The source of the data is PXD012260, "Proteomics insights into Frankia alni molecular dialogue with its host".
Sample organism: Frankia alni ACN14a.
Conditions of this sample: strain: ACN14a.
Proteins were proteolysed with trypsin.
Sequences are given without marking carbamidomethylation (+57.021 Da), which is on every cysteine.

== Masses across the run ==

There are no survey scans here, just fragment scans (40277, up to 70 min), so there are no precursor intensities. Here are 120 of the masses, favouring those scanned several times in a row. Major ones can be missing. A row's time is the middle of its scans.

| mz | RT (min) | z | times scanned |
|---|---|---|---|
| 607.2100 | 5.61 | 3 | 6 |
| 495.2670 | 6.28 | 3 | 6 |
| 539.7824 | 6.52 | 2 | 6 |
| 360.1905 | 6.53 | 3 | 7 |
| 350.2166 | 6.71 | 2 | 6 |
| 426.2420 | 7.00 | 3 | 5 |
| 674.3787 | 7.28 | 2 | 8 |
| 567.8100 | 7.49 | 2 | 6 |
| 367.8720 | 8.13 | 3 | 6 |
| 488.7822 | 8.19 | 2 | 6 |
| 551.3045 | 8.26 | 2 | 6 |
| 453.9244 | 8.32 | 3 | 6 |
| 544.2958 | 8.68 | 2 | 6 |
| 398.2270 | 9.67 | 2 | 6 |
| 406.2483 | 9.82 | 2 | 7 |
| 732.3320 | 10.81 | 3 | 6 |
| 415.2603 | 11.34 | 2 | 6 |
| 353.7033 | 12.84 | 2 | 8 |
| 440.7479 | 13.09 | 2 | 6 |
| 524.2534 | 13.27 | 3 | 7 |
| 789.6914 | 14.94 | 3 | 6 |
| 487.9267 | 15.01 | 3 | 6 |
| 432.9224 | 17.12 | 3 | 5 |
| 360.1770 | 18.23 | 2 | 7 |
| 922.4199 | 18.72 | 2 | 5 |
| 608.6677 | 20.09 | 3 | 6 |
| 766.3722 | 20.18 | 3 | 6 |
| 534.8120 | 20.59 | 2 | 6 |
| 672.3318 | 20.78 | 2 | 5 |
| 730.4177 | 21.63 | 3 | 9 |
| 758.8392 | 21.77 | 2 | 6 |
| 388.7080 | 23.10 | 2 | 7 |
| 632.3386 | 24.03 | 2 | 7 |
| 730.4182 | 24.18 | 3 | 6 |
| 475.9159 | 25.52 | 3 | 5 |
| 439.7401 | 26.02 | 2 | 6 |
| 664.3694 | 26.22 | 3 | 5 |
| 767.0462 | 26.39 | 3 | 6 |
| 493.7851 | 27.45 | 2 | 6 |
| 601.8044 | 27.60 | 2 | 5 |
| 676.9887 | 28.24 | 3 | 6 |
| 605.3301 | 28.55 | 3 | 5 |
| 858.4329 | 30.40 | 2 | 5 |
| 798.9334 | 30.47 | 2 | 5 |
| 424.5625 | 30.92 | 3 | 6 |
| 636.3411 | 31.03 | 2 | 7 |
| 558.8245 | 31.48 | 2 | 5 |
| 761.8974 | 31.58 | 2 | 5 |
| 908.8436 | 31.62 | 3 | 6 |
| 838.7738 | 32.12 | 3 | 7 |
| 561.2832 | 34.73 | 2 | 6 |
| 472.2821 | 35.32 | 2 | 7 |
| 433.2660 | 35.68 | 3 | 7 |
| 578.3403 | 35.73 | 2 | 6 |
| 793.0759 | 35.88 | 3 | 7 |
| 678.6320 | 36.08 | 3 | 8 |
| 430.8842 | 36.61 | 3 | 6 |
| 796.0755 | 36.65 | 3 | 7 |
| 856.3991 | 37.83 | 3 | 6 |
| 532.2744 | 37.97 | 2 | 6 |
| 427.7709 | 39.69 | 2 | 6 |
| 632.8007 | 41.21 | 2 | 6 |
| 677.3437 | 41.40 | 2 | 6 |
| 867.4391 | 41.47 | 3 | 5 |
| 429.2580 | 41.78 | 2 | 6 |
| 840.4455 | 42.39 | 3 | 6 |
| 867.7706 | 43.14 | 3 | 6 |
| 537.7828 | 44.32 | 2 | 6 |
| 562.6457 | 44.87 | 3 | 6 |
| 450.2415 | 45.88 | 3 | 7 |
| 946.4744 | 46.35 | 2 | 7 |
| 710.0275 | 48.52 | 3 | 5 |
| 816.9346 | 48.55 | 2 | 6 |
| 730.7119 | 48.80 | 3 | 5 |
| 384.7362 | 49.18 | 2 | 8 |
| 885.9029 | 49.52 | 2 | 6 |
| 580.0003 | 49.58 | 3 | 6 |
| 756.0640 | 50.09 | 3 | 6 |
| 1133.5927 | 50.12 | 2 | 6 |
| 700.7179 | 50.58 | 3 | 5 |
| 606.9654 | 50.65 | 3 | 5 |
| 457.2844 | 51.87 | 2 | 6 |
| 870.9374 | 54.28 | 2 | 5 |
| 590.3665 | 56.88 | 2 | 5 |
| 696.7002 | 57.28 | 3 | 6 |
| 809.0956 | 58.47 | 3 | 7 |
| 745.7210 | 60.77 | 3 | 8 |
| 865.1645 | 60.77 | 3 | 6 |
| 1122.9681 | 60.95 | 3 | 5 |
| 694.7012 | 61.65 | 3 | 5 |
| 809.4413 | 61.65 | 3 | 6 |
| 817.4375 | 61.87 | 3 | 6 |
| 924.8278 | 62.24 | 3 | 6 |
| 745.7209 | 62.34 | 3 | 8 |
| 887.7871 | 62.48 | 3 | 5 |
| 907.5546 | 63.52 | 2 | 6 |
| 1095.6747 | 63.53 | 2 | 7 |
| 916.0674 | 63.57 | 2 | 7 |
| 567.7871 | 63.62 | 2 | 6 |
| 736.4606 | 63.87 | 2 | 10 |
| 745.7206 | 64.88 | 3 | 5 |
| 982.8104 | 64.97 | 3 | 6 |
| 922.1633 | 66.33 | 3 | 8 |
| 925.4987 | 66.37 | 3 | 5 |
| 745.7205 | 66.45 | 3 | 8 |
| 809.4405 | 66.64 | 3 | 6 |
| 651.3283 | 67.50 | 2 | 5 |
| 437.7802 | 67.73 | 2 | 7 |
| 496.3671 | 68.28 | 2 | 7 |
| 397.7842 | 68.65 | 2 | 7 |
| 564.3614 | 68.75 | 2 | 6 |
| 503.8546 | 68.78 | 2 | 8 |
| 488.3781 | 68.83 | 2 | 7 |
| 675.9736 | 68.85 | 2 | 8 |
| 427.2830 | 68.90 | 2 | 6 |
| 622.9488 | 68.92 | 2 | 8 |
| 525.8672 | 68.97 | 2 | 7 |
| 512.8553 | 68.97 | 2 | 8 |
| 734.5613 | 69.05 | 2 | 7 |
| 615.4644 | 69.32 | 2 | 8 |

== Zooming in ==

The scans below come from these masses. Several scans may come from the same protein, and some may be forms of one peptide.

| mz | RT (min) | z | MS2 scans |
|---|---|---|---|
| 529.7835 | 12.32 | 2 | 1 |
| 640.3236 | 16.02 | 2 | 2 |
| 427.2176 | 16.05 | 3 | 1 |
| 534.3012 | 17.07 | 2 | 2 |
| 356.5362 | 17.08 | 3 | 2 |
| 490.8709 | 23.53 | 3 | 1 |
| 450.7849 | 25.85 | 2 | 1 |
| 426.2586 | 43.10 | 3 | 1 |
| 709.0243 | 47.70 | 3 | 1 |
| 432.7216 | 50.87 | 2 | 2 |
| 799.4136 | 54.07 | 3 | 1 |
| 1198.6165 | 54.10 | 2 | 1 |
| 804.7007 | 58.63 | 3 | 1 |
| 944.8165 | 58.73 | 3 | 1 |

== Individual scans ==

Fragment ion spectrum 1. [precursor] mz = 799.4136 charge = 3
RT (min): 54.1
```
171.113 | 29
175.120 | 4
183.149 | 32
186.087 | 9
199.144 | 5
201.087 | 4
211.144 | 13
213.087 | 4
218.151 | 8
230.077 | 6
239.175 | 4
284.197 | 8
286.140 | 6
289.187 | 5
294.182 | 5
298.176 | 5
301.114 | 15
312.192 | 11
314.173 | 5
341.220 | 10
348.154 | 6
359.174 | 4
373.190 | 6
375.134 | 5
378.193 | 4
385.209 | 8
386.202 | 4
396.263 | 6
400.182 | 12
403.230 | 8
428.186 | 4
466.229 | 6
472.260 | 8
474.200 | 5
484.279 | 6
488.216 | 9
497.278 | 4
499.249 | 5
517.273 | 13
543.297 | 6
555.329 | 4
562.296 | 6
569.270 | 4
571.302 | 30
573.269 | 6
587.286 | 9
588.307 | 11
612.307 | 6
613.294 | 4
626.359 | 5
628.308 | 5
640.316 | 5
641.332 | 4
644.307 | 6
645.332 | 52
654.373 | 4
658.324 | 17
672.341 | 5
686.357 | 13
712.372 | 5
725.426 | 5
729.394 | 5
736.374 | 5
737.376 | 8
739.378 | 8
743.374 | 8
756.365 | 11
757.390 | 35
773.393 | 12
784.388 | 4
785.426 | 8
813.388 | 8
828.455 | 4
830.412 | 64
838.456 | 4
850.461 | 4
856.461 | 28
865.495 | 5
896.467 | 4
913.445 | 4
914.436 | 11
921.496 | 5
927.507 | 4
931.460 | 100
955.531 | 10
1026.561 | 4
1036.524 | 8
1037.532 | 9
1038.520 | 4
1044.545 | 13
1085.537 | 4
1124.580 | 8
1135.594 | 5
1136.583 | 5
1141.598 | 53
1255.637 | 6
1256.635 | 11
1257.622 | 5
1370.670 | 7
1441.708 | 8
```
What each peak is: 218.151 is y2, 289.187 is y3, 403.230 is y4, 517.273 is y5, 588.307 is y6, 645.332 is y7, 773.393 is y8, 830.412 is y9, 931.460 is y10, 466.229 is y10^2, 1044.545 is y11, 1141.598 is y12, 571.302 is y12^2, 1256.635 is y13, 1370.670 is y14, 1441.708 is y15, 171.113 is b2, 284.197 is b3, 341.220 is b4, 472.260 is b5, 543.297 is b6, 658.324 is b7, 757.390 is b8, 856.461 is b9, 955.531 is b10, 1026.561 is b11, 1255.637 is b13, 386.202 is y4-NH3, 628.308 is y7-NH3, 756.365 is y8-NH3, 813.388 is y9-NH3, 913.445 is y10-H2O, 914.436 is y10-NH3, 1124.580 is y12-NH3, 562.296 is y12-H2O^2, 640.316 is b7-H2O, 739.378 is b8-H2O, 838.456 is b9-H2O, 729.394 is a8, 183.149 is internal PI-CO, 186.087 is internal AN, 199.144 is internal VV, 211.144 is internal PI, 213.087 is internal DP, 230.077 is internal ND, 286.140 is internal ADV, 294.182 is internal PIT-H2O, 301.114 is internal AND, 312.192 is internal PIT, 314.173 is internal DVV, 373.190 is internal LGMA, 375.134 is internal GMAD, 385.209 is internal ADVV, 400.182 is internal VAND
First choice: AVLGMADVVVANDPITGQGANNAAK
Confidence in the match: 99%
Source protein: Oxygenase subunit protein (FRAAL1810, Q0RPR9)

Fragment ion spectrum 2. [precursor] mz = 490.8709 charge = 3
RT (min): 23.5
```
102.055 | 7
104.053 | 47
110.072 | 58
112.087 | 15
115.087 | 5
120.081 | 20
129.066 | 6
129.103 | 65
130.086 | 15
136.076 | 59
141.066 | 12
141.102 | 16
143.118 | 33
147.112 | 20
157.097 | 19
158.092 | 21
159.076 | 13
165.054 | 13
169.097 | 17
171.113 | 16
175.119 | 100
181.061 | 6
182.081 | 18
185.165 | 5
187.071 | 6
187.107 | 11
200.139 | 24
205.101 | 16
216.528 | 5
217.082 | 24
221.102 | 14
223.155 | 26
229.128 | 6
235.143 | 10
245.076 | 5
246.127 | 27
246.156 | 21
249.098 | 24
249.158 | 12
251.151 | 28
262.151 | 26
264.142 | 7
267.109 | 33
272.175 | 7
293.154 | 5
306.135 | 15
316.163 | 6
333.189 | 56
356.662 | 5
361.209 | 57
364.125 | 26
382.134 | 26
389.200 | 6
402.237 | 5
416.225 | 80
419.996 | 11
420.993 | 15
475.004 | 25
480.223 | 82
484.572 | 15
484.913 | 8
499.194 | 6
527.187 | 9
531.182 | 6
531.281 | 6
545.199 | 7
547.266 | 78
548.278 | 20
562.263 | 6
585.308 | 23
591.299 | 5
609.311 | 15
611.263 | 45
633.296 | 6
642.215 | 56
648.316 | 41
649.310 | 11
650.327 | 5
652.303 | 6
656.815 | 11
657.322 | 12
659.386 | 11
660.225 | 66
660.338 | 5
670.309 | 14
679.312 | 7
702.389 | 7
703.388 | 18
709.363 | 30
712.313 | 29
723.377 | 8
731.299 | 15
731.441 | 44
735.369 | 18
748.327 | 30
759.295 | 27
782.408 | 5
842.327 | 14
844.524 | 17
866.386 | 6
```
What each peak is: 175.119 is y1, 246.156 is y2, 333.189 is y3, 480.223 is y4, 611.263 is y5, 306.135 is y5^2, 712.313 is y6, 356.662 is y6^2, 267.109 is b2, 382.134 is b3, 545.199 is b4, 660.225 is b5, 759.295 is b6, 158.092 is y1-NH3, 229.128 is y2-NH3, 316.163 is y3-NH3, 416.225 is y4-CH4SO, 547.266 is y5-CH4SO, 648.316 is y6-CH4SO, 249.098 is b2-H2O, 364.125 is b3-H2O, 527.187 is b4-H2O, 642.215 is b5-H2O, 842.327 is b7-H2O, 102.055 is a1, 731.299 is a6, 531.182 is internal HDYD, 104.053 is immonium M, 110.072 is immonium H, 112.087 is immonium R-NH3, 136.076 is immonium Y
First choice: EHDYDVTMM[+15.9949]SAR
Confidence in the match: 95%
Source protein: Oxygenase subunit protein (FRAAL1810, Q0RPR9)

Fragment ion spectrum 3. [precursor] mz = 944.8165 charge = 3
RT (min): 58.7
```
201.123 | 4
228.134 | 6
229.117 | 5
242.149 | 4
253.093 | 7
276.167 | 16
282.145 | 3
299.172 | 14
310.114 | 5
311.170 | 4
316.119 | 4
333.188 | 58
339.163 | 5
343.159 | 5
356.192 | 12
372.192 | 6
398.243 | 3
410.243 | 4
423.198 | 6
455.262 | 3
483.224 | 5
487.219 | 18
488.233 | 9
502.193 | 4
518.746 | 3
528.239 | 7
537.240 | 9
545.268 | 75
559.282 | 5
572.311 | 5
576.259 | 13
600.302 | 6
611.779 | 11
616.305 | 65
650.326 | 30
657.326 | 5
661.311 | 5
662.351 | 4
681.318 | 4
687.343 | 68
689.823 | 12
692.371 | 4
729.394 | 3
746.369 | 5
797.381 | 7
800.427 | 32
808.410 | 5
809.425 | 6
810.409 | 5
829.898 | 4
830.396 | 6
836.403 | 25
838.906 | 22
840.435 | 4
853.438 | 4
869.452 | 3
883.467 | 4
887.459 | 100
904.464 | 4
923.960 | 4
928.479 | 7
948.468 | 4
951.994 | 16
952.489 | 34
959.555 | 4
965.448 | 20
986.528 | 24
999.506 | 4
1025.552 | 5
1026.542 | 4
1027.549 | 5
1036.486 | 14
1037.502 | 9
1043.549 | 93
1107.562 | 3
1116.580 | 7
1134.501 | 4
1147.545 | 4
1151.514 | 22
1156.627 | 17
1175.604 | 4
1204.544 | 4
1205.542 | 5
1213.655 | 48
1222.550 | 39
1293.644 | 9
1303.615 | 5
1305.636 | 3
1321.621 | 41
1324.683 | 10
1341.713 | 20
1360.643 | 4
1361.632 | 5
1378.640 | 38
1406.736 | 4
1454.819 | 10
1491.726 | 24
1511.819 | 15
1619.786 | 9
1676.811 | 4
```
What each peak is: 276.167 is y2, 333.188 is y3, 545.268 is y5, 616.305 is y6, 687.343 is y7, 800.427 is y8, 887.459 is y9, 986.528 is y10, 1043.549 is y11, 1156.627 is y12, 1213.655 is y13, 1341.713 is y14, 1511.819 is y16, 253.093 is b2, 310.114 is b3, 423.198 is b4, 537.240 is b5, 650.326 is b6, 836.403 is b7, 965.448 is b8, 483.224 is b8^2, 1036.486 is b9, 518.746 is b9^2, 1151.514 is b10, 576.259 is b10^2, 1222.550 is b11, 611.779 is b11^2, 1321.621 is b12, 661.311 is b12^2, 1378.640 is b13, 689.823 is b13^2, 1491.726 is b14, 746.369 is b14^2, 1619.786 is b15, 1676.811 is b16, 838.906 is b16^2, 923.960 is b18^2, 528.239 is y5-NH3, 869.452 is y9-H2O, 1324.683 is y14-NH3, 662.351 is y14-H2O^2, 1204.544 is b11-H2O, 1303.615 is b12-H2O, 829.898 is b16-H2O^2, 830.396 is b16-NH3^2, 808.410 is a7, 201.123 is internal SL, 228.134 is internal LN, 242.149 is internal IQ, 299.172 is internal GIQ, 343.159 is internal DAVG, 356.192 is internal GIQG, 398.243 is internal GLNL, 502.193 is internal WEAD, 1205.542 is b11-H2O isotope
First choice: DHGLNLWEADAVGIQGLGVSLAAPDGTR
Confidence in the match: 99%
Source protein: Oxygenase subunit protein (FRAAL1810, Q0RPR9)

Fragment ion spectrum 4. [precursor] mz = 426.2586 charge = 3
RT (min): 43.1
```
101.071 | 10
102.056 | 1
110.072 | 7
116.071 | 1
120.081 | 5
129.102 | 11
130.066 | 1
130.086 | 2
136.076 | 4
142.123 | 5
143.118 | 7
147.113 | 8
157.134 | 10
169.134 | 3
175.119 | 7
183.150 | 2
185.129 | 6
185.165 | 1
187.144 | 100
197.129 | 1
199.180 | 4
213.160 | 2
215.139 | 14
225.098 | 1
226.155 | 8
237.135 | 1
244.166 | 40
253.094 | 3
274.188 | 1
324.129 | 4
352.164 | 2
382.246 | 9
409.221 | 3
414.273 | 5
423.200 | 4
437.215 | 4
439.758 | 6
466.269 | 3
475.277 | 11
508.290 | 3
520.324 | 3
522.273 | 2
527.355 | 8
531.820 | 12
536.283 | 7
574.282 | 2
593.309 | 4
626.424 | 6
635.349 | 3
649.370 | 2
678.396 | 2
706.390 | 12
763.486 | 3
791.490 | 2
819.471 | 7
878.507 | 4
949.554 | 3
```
What each peak is: 147.113 is y1, 244.166 is y2, 414.273 is y4, 527.355 is y5, 626.424 is y6, 763.486 is y7, 382.246 is y7^2, 878.507 is y8, 439.758 is y8^2, 949.554 is y9, 475.277 is y9^2, 531.820 is y10^2, 215.139 is b2, 129.102 is y1-H2O, 130.086 is y1-NH3, 226.155 is y2-H2O, 466.269 is y9-H2O^2, 197.129 is b2-H2O, 187.144 is a2, 157.134 is internal IA-CO, 185.129 is internal IA, 185.165 is internal VL-CO, 213.160 is internal VL, 225.098 is internal DH-CO, 237.135 is internal HV, 253.094 is internal DH, 324.129 is internal ADH, 352.164 is internal DHV, 423.200 is internal ADHV, 437.215 is internal IADH, 110.072 is immonium H
First choice: TIIADHVLGLPK
Confidence in the match: 99%
Source protein: Acyl-CoA dehydrogenase (FRAAL3490, Q0RK26)

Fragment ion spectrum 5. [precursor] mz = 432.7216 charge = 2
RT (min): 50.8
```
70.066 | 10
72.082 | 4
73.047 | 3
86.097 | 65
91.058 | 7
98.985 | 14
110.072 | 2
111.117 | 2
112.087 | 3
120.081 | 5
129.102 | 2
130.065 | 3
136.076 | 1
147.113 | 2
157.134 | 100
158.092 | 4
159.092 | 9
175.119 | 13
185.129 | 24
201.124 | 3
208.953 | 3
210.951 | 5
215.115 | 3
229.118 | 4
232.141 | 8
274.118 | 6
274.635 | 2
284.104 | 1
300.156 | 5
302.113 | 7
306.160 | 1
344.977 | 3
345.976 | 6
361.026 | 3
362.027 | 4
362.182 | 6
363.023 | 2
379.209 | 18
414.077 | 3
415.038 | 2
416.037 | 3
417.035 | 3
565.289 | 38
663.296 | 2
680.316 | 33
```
What each peak is: 175.119 is y1, 232.141 is y2, 379.209 is y3, 565.289 is y4, 680.316 is y5, 185.129 is b2, 300.156 is b3, 158.092 is y1-NH3, 215.115 is y2-NH3, 362.182 is y3-NH3, 274.635 is y4-NH3^2, 157.134 is a2, 201.124 is internal LD-CO, 229.118 is internal LD, 274.118 is internal DW-CO, 302.113 is internal DW, 86.097 is immonium L/I, 112.087 is immonium R-NH3, 120.081 is immonium F, 159.092 is immonium W
First choice: ALDWFGR
Confidence in the match: 99%
Source protein: Oxygenase subunit protein (FRAAL1810, Q0RPR9)

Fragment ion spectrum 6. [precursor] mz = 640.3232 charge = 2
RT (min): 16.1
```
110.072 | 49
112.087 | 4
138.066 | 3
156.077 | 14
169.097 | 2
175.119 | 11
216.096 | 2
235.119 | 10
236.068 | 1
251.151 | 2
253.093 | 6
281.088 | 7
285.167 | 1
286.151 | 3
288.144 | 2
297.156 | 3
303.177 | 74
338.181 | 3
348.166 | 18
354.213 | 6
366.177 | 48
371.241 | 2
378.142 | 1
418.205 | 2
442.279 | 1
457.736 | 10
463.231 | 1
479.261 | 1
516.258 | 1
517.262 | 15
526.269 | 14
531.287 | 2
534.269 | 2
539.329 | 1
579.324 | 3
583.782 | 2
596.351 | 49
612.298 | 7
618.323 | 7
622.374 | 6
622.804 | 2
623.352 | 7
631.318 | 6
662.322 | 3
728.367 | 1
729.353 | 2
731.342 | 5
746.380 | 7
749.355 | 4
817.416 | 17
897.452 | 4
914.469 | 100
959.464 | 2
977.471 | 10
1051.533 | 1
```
What each peak is: 175.119 is y1, 303.177 is y2, 418.205 is y3, 531.287 is y4, 618.323 is y5, 746.380 is y6, 817.416 is y7, 914.469 is y8, 457.736 is y8^2, 1051.533 is y9, 526.269 is y9^2, 583.782 is y10^2, 366.177 is b3, 463.231 is b4, 534.269 is b5, 662.322 is b6, 749.355 is b7, 977.471 is b9, 285.167 is y2-H2O, 286.151 is y2-NH3, 728.367 is y6-H2O, 729.353 is y6-NH3, 897.452 is y8-NH3, 517.262 is y9-H2O^2, 348.166 is b3-H2O, 516.258 is b5-H2O, 731.342 is b7-H2O, 959.464 is b9-H2O, 338.181 is a3, 631.318 is parent-H2O^2, 169.097 is internal PA, 235.119 is internal HP, 253.093 is internal DH, 297.156 is internal PAQ, 612.298 is internal PAQSID, 110.072 is immonium H, 112.087 is immonium R-NH3
First choice: LDHPAQSIDQR
Confidence in the match: 99%
Source protein: Oxygenase subunit protein (FRAAL1810, Q0RPR9)

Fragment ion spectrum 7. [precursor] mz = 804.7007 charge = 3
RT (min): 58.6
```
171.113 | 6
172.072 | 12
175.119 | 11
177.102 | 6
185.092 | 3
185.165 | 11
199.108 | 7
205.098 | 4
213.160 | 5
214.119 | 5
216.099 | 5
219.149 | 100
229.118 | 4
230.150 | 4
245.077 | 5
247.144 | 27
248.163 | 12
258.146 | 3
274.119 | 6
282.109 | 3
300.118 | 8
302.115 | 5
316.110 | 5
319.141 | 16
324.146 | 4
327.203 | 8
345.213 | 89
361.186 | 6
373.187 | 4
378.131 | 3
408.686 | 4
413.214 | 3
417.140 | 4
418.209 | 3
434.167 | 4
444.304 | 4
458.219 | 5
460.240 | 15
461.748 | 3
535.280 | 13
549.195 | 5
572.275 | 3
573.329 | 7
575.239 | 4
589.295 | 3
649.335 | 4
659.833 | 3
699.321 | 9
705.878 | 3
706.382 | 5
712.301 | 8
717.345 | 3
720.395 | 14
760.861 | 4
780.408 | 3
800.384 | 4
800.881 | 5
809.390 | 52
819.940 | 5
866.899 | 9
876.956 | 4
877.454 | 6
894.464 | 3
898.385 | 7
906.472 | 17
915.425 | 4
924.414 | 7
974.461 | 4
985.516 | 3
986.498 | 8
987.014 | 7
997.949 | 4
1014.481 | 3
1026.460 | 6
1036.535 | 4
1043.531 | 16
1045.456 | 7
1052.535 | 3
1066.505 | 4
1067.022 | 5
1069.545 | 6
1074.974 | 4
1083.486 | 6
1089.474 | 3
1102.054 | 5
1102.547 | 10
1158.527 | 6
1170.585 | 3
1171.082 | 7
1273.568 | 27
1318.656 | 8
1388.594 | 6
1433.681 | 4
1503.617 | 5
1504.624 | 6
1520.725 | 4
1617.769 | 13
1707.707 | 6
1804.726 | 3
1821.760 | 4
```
What each peak is: 248.163 is y2, 345.213 is y3, 460.240 is y4, 573.329 is y5, 720.395 is y6, 906.472 is y7, 1043.531 is y8, 1318.656 is y10, 659.833 is y10^2, 1433.681 is y11, 717.345 is y11^2, 1520.725 is y12, 760.861 is y12^2, 1617.769 is y13, 809.390 is y13^2, 866.899 is y14^2, 924.414 is y15^2, 997.949 is y16^2, 1026.460 is y17^2, 1083.486 is y18^2, 247.144 is b2, 361.186 is b3, 418.209 is b4, 230.150 is y2-H2O, 327.203 is y3-H2O, 800.384 is y13-H2O^2, 800.881 is y13-NH3^2, 1074.974 is y18-NH3^2, 1821.760 is b15-H2O, 219.149 is a2, 171.113 is internal PT-CO, 172.072 is internal NG, 177.102 is internal GF-CO, 185.092 is internal PS, 199.108 is internal PT, 205.098 is internal GF, 214.119 is internal VN, 229.118 is internal LD, 282.109 is internal DPS-H2O, 300.118 is internal DPS, 319.141 is internal NGF, 324.146 is internal HW, 378.131 is internal FDD, 434.167 is internal NGFD, 712.301 is internal PSDFQH
First choice: FVNGFDDPSDFQHWFLDPTK
Confidence in the match: 99%
Source protein: Oxygenase subunit protein (FRAAL1810, Q0RPR9)

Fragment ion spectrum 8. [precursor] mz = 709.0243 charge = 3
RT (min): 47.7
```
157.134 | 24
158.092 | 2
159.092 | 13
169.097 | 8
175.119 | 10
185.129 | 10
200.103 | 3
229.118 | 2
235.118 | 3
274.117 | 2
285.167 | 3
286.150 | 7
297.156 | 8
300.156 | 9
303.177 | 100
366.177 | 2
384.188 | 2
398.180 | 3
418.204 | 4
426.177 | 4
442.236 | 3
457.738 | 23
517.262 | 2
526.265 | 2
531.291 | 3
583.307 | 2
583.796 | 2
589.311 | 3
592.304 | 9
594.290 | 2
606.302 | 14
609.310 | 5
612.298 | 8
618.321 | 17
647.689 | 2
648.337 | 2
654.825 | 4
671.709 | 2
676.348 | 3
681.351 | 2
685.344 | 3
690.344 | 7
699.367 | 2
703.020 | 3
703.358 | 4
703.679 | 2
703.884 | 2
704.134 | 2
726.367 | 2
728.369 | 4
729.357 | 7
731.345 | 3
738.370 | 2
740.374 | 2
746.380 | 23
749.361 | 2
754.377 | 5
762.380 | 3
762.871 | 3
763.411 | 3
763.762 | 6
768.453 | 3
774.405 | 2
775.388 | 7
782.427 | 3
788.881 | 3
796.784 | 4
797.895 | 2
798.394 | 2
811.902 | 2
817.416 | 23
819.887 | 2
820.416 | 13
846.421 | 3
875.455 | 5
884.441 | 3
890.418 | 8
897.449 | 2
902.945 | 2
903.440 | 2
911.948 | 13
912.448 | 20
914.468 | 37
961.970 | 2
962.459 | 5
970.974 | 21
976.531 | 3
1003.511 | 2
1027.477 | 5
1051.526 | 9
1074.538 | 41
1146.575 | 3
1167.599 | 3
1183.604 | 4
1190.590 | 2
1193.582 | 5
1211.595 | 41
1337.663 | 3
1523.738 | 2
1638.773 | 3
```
Against scan 6, the neutral mass is about 845.42 Da heavier. The peaks in common include that scan's y4, y5, y6, y7, y8, y8^2, y9 and y9^2. Shifted by that mass: scan 6's b3 to 1211.595 (b10 here).
What each peak is: 175.119 is y1, 303.177 is y2, 418.204 is y3, 531.291 is y4, 618.321 is y5, 746.380 is y6, 817.416 is y7, 914.468 is y8, 457.738 is y8^2, 1051.526 is y9, 526.265 is y9^2, 820.416 is y14^2, 609.310 is y15^3, 970.974 is y16^2, 685.344 is y17^3, 185.129 is b2, 300.156 is b3, 846.421 is b7, 1074.538 is b9, 1211.595 is b10, 606.302 is b10^2, 654.825 is b11^2, 690.344 is b12^2, 754.377 is b13^2, 797.895 is b14^2, 911.948 is b16^2, 158.092 is y1-NH3, 285.167 is y2-H2O, 286.150 is y2-NH3, 728.369 is y6-H2O, 729.357 is y6-NH3, 897.449 is y8-NH3, 517.262 is y9-H2O^2, 738.370 is y13-NH3^2, 811.902 is y14-NH3^2, 961.970 is y16-H2O^2, 962.459 is y16-NH3^2, 1193.582 is b10-H2O, 788.881 is b14-H2O^2, 902.945 is b16-H2O^2, 903.440 is b16-NH3^2, 157.134 is a2, 1183.604 is a10, 703.020 is parent-H2O^3, 169.097 is internal PA, 200.103 is internal AQ, 229.118 is internal LD, 235.118 is internal HP, 297.156 is internal PAQ, 366.177 is internal LDH, 384.188 is internal PAQS, 612.298 is internal PAQSID, 159.092 is immonium W, 703.358 is parent-H2O^3 isotope, 798.394 is b14^2 isotope, 912.448 is b16^2 isotope
First choice: ALDWFGRLDHPAQSIDQR
Confidence in the match: 99%
Source protein: Oxygenase subunit protein (FRAAL1810, Q0RPR9)

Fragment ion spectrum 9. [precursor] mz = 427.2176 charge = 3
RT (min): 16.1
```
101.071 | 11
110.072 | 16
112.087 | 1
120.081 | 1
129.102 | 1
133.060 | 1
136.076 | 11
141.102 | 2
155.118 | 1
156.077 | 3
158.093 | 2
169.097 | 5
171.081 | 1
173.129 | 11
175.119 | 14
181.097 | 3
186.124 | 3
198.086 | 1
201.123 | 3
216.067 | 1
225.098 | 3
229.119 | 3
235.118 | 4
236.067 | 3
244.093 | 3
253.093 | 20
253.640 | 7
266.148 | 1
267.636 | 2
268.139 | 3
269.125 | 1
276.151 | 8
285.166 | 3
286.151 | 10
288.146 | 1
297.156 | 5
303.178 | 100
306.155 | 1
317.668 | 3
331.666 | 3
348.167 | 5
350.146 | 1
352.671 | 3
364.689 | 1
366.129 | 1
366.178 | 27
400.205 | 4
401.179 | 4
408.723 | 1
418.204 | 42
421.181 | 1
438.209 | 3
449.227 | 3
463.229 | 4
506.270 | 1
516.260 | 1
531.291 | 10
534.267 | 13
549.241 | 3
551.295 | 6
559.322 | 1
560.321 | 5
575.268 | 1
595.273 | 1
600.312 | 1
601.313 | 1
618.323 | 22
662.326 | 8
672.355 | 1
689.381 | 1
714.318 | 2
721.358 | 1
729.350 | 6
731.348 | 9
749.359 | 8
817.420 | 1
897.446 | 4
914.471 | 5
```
Same neutral mass as scan 6, at another charge and at about the same time. Recurring here: scan 6's b7, y1, y2, y3, y4, y5, y7 and y8.
What each peak is: 175.119 is y1, 303.178 is y2, 418.204 is y3, 531.291 is y4, 266.148 is y4^2, 618.323 is y5, 817.420 is y7, 914.471 is y8, 229.119 is b2, 366.178 is b3, 463.229 is b4, 534.267 is b5, 267.636 is b5^2, 662.326 is b6, 331.666 is b6^2, 749.359 is b7, 158.093 is y1-NH3, 285.166 is y2-H2O, 286.151 is y2-NH3, 401.179 is y3-NH3, 600.312 is y5-H2O, 729.350 is y6-NH3, 364.689 is y6-H2O^2, 400.205 is y7-H2O^2, 897.446 is y8-NH3, 449.227 is y8-NH3^2, 575.268 is y10-NH3^2, 348.167 is b3-H2O, 516.260 is b5-H2O, 731.348 is b7-H2O, 201.123 is a2, 506.270 is a5, 141.102 is internal PA-CO, 169.097 is internal PA, 225.098 is internal DH-CO, 235.118 is internal HP, 244.093 is internal DQ, 253.093 is internal DH, 297.156 is internal PAQ, 306.155 is internal HPA, 350.146 is internal DHP, 421.181 is internal DHPA, 101.071 is immonium Q, 110.072 is immonium H, 112.087 is immonium R-NH3
First choice: LDHPAQSIDQR
Confidence in the match: 99%
Source protein: Oxygenase subunit protein (FRAAL1810, Q0RPR9)

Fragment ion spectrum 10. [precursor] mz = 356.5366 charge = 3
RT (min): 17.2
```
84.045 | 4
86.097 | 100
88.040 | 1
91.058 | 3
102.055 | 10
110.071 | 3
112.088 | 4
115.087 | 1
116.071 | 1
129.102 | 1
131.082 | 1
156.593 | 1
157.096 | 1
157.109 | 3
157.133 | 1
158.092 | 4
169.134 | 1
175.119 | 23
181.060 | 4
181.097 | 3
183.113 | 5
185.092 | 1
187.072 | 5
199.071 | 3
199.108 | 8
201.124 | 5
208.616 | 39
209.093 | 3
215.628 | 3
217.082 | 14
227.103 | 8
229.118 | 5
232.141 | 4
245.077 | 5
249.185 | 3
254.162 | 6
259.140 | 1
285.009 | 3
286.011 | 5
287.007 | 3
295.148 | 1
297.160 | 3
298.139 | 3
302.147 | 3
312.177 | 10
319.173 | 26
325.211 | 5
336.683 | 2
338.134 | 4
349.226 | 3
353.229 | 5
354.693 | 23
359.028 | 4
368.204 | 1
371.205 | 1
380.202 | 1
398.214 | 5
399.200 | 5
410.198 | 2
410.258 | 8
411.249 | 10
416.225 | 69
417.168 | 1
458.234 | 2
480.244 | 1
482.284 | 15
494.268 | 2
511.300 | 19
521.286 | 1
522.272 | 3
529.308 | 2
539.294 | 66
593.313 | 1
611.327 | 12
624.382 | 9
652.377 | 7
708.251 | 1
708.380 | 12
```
What each peak is: 175.119 is y1, 232.141 is y2, 319.173 is y3, 416.225 is y4, 208.616 is y4^2, 529.308 is y5, 254.162 is b2, 353.229 is b3, 539.294 is b5, 652.377 is b6, 157.109 is y1-H2O, 158.092 is y1-NH3, 302.147 is y3-NH3, 398.214 is y4-H2O, 399.200 is y4-NH3, 511.300 is y5-H2O, 521.286 is b5-H2O, 522.272 is b5-NH3, 624.382 is a6, 129.102 is internal VG-CO, 157.096 is internal VG, 185.092 is internal PS, 187.072 is internal GE, 84.045 is immonium E-H2O, 86.097 is immonium L/I, 102.055 is immonium E, 112.088 is immonium R-NH3
First choice: RPVGELPSGR
Confidence in the match: 99%
Source protein: Oxygenase subunit protein (FRAAL1810, Q0RPR9)
Another precursor seems to contribute: LDEPEAVHR (3+, m/z 355.85): 229.118 is b2, 312.177 is y2, 411.249 is y3, 482.284 is y4, 611.327 is y5, 708.380 is y6

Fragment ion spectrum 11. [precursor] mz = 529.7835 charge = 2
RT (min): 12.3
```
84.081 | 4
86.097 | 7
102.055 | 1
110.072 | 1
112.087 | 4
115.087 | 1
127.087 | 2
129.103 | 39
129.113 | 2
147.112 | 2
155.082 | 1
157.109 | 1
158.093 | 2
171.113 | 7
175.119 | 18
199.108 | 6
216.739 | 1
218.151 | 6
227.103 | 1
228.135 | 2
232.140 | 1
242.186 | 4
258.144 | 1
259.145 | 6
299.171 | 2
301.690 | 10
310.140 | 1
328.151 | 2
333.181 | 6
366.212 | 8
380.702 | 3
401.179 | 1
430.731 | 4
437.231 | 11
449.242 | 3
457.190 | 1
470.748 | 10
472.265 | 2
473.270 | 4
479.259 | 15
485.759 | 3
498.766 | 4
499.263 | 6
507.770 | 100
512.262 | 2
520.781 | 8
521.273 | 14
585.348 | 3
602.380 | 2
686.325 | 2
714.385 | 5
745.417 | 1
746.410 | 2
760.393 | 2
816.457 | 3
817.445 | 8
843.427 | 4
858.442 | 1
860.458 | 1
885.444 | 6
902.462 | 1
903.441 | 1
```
What each peak is: 175.119 is y1, 232.140 is y2, 602.380 is y5, 301.690 is y5^2, 366.212 is y6^2, 860.458 is y7, 430.731 is y7^2, 479.259 is y8^2, 199.108 is b2, 328.151 is b3, 457.190 is b4, 157.109 is y1-H2O, 158.093 is y1-NH3, 472.265 is y4-NH3, 585.348 is y5-NH3, 714.385 is y6-NH3, 843.427 is y7-NH3, 470.748 is y8-NH3^2, 310.140 is b3-H2O, 171.113 is a2, 520.781 is parent-H2O^2, 521.273 is parent-NH3^2, 86.097 is immonium L/I, 102.055 is immonium E, 112.087 is immonium R-NH3, 129.113 is immonium R
First choice: TPEEIRTGR
Confidence in the match: 99%
Source protein: Oxygenase subunit protein (FRAAL1810, Q0RPR9)

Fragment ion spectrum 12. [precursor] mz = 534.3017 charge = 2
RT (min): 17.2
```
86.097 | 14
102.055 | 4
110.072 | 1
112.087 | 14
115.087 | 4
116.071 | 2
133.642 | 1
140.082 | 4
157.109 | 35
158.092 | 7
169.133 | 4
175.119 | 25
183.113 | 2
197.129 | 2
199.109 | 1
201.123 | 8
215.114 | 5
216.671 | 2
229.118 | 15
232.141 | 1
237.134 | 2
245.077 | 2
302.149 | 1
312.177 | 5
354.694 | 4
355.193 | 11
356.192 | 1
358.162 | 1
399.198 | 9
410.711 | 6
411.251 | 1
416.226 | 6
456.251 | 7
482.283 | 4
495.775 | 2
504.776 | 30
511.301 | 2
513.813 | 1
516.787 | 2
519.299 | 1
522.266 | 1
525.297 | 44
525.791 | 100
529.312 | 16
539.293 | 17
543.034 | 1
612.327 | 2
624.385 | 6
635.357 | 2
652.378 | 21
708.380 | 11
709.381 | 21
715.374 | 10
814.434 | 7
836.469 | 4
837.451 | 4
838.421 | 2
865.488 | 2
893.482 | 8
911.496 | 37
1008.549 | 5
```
The same neutral mass as scan 10, in a different charge state and at about the same time. Shared peaks include that scan's b5, b6, y1, y2, y4 and y5.
What each peak is: 175.119 is y1, 232.141 is y2, 416.226 is y4, 529.312 is y5, 715.374 is y7, 814.434 is y8, 911.496 is y9, 456.251 is y9^2, 539.293 is b5, 652.378 is b6, 836.469 is b8, 893.482 is b9, 157.109 is y1-H2O, 158.092 is y1-NH3, 215.114 is y2-NH3, 302.149 is y3-NH3, 399.198 is y4-NH3, 511.301 is y5-H2O, 237.134 is b2-NH3, 522.266 is b5-NH3, 635.357 is b6-NH3, 624.385 is a6, 865.488 is a9, 525.297 is parent-H2O^2, 525.791 is parent-NH3^2, 169.133 is internal PV-CO, 197.129 is internal PV, 86.097 is immonium L/I, 102.055 is immonium E, 112.087 is immonium R-NH3
First choice: RPVGELPSGR
Confidence in the match: 99%
Source protein: Oxygenase subunit protein (FRAAL1810, Q0RPR9)

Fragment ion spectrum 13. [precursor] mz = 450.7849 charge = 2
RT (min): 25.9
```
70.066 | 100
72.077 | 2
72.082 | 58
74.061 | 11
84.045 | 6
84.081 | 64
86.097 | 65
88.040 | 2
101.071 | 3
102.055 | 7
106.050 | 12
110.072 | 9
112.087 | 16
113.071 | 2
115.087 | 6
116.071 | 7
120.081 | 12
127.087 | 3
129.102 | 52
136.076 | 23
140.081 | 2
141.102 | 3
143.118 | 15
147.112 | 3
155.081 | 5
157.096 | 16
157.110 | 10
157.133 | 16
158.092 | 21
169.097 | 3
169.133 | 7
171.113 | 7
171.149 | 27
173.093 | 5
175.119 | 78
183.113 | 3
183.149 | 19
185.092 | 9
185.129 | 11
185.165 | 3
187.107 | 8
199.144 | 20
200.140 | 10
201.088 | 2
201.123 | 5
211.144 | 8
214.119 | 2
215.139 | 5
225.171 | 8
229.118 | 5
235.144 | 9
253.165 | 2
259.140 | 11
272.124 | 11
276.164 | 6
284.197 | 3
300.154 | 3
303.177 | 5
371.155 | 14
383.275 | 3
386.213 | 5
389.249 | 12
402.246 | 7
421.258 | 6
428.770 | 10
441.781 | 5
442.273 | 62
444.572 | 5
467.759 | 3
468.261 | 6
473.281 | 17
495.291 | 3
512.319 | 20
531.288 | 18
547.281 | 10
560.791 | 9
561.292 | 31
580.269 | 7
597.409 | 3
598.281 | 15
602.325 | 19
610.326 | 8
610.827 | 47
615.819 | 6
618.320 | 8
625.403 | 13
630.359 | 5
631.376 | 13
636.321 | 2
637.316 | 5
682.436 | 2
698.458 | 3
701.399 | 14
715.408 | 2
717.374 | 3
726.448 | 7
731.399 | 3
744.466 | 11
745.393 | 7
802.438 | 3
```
What each peak is: 175.119 is y1, 276.164 is y2, 389.249 is y3, 631.376 is y5, 744.466 is y6, 383.275 is b3, 512.319 is b4, 625.403 is b5, 726.448 is b6, 158.092 is y1-NH3, 259.140 is y2-NH3, 253.165 is b2-NH3, 495.291 is b4-NH3, 597.409 is a5, 698.458 is a6, 441.781 is parent-H2O^2, 442.273 is parent-NH3^2, 74.061 is immonium T, 84.045 is immonium E-H2O, 86.097 is immonium L/I, 102.055 is immonium E, 112.087 is immonium R-NH3
First choice: RILELTR
Confidence in the match: 99%
Source protein: Oxygenase subunit protein (FRAAL1810, Q0RPR9)
Another precursor seems to contribute: VVVEAVAGR (2+, m/z 450.27): 199.144 is b2, 303.177 is y3, 402.246 is y4, 473.281 is y5, 602.325 is y6

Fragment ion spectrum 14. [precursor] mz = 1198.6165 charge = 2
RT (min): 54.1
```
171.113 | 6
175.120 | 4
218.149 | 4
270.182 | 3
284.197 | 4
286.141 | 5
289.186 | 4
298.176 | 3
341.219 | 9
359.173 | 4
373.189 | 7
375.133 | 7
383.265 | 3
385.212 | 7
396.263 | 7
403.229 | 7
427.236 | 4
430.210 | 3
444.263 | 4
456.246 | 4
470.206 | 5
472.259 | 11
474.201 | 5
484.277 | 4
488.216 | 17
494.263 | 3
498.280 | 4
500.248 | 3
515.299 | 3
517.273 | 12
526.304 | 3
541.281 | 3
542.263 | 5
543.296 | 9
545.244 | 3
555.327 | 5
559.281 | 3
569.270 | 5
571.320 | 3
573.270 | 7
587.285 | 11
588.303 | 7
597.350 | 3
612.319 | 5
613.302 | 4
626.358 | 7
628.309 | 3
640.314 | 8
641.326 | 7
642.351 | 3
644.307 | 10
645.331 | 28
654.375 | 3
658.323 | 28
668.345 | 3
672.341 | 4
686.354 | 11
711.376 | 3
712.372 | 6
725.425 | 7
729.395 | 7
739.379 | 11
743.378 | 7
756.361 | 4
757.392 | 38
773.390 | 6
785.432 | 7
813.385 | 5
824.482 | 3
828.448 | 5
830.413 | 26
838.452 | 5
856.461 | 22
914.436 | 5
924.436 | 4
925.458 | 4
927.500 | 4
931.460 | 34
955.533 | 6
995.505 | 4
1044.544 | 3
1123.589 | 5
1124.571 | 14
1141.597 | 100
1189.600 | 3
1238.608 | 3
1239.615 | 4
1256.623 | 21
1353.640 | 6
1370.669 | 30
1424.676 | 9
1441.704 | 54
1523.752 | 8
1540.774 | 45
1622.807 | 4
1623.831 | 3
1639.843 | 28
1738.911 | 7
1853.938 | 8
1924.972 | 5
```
The same neutral mass as scan 1, at another charge and at about the same time. Recurring here: scan 1's y8, y9, y10, y11, y12, y13, y14 and y15.
What each peak is: 218.149 is y2, 289.186 is y3, 403.229 is y4, 517.273 is y5, 645.331 is y7, 773.390 is y8, 830.413 is y9, 931.460 is y10, 1044.544 is y11, 1141.597 is y12, 1256.623 is y13, 1370.669 is y14, 1441.704 is y15, 1540.774 is y16, 1639.843 is y17, 1738.911 is y18, 1853.938 is y19, 1924.972 is y20, 171.113 is b2, 284.197 is b3, 341.219 is b4, 472.259 is b5, 543.296 is b6, 658.323 is b7, 757.392 is b8, 856.461 is b9, 955.533 is b10, 1623.831 is b17, 500.248 is y5-NH3, 628.309 is y7-NH3, 756.361 is y8-NH3, 813.385 is y9-NH3, 914.436 is y10-NH3, 1124.571 is y12-NH3, 1353.640 is y14-NH3, 1424.676 is y15-NH3, 1523.752 is y16-NH3, 1622.807 is y17-NH3, 640.314 is b7-H2O, 739.379 is b8-H2O, 838.452 is b9-H2O, 1123.589 is b12-NH3, 1238.608 is b13-NH3, 444.263 is a5, 515.299 is a6, 729.395 is a8, 1189.600 is parent-H2O^2, 270.182 is internal VLG, 286.141 is internal ADV, 373.189 is internal LGMA, 375.133 is internal GMAD, 385.212 is internal ADVV
First choice: AVLGMADVVVANDPITGQGANNAAK
Confidence in the match: 99%
Source protein: Oxygenase subunit protein (FRAAL1810, Q0RPR9)

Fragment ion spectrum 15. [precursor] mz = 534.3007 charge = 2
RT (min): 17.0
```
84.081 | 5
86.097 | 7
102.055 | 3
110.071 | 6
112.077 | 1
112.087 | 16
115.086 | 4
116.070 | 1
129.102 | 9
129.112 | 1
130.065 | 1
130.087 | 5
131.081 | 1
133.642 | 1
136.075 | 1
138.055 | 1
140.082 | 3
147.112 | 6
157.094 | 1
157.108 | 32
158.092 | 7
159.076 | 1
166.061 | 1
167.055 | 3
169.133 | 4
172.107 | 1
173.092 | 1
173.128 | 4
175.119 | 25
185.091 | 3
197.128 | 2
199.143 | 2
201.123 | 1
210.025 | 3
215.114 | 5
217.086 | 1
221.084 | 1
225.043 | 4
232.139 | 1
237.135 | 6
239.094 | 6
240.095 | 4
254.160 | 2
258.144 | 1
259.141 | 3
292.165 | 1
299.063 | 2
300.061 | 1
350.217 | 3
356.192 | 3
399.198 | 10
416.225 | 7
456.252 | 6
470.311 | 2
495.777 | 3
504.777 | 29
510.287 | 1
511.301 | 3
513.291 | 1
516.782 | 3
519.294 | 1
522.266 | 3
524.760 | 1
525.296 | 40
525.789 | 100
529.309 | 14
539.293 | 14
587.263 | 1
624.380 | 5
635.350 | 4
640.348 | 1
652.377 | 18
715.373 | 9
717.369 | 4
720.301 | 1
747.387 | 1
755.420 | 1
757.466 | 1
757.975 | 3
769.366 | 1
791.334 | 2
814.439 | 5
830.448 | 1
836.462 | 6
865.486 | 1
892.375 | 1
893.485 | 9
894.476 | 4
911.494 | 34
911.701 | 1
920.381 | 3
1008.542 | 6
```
The same neutral mass as scan 10, at another charge and at about the same time. Shared peaks include that scan's b2, b5, b6, y1, y2, y4 and y5.
What each peak is: 175.119 is y1, 232.139 is y2, 416.225 is y4, 529.309 is y5, 715.373 is y7, 814.439 is y8, 911.494 is y9, 456.252 is y9^2, 254.160 is b2, 539.293 is b5, 652.377 is b6, 836.462 is b8, 893.485 is b9, 157.108 is y1-H2O, 158.092 is y1-NH3, 215.114 is y2-NH3, 399.198 is y4-NH3, 511.301 is y5-H2O, 237.135 is b2-NH3, 522.266 is b5-NH3, 635.350 is b6-NH3, 129.112 is a1, 624.380 is a6, 865.486 is a9, 525.296 is parent-H2O^2, 525.789 is parent-NH3^2, 169.133 is internal PV-CO, 185.091 is internal PS, 197.128 is internal PV, 86.097 is immonium L/I, 102.055 is immonium E, 112.087 is immonium R-NH3
First choice: RPVGELPSGR
Confidence in the match: 99%
Source protein: Oxygenase subunit protein (FRAAL1810, Q0RPR9)

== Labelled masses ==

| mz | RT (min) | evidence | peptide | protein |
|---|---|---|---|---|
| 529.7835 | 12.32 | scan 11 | TPEEIRTGR | Oxygenase subunit protein (Q0RPR9) |
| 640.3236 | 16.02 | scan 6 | LDHPAQSIDQR | Oxygenase subunit protein (Q0RPR9) |
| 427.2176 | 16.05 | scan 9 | LDHPAQSIDQR | Oxygenase subunit protein (Q0RPR9) |
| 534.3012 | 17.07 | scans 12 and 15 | RPVGELPSGR | Oxygenase subunit protein (Q0RPR9) |
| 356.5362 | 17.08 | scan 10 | RPVGELPSGR | Oxygenase subunit protein (Q0RPR9) |
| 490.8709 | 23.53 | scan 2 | EHDYDVTMM[+15.9949]SAR | Oxygenase subunit protein (Q0RPR9) |
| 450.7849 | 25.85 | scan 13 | RILELTR | Oxygenase subunit protein (Q0RPR9) |
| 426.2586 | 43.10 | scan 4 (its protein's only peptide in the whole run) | TIIADHVLGLPK | Acyl-CoA dehydrogenase (Q0RK26) (rests on one peptide) |
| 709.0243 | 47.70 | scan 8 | ALDWFGRLDHPAQSIDQR | Oxygenase subunit protein (Q0RPR9) |
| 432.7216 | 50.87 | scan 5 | ALDWFGR | Oxygenase subunit protein (Q0RPR9) |
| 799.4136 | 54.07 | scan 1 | AVLGMADVVVANDPITGQGANNAAK | Oxygenase subunit protein (Q0RPR9) |
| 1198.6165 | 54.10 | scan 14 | AVLGMADVVVANDPITGQGANNAAK | Oxygenase subunit protein (Q0RPR9) |
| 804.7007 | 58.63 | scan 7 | FVNGFDDPSDFQHWFLDPTK | Oxygenase subunit protein (Q0RPR9) |
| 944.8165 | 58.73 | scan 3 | DHGLNLWEADAVGIQGLGVSLAAPDGTR | Oxygenase subunit protein (Q0RPR9) |

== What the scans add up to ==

- Scans 1, 2, 3, 5, 6, 7, 8, 9, 10, 11, 12, 13, 14 and 15: 10 peptides of Oxygenase subunit protein (FRAAL1810, Q0RPR9). These scans cover residues 22-42, 59-104, 241-247, 279-313 and 381-400 of its 408 residues.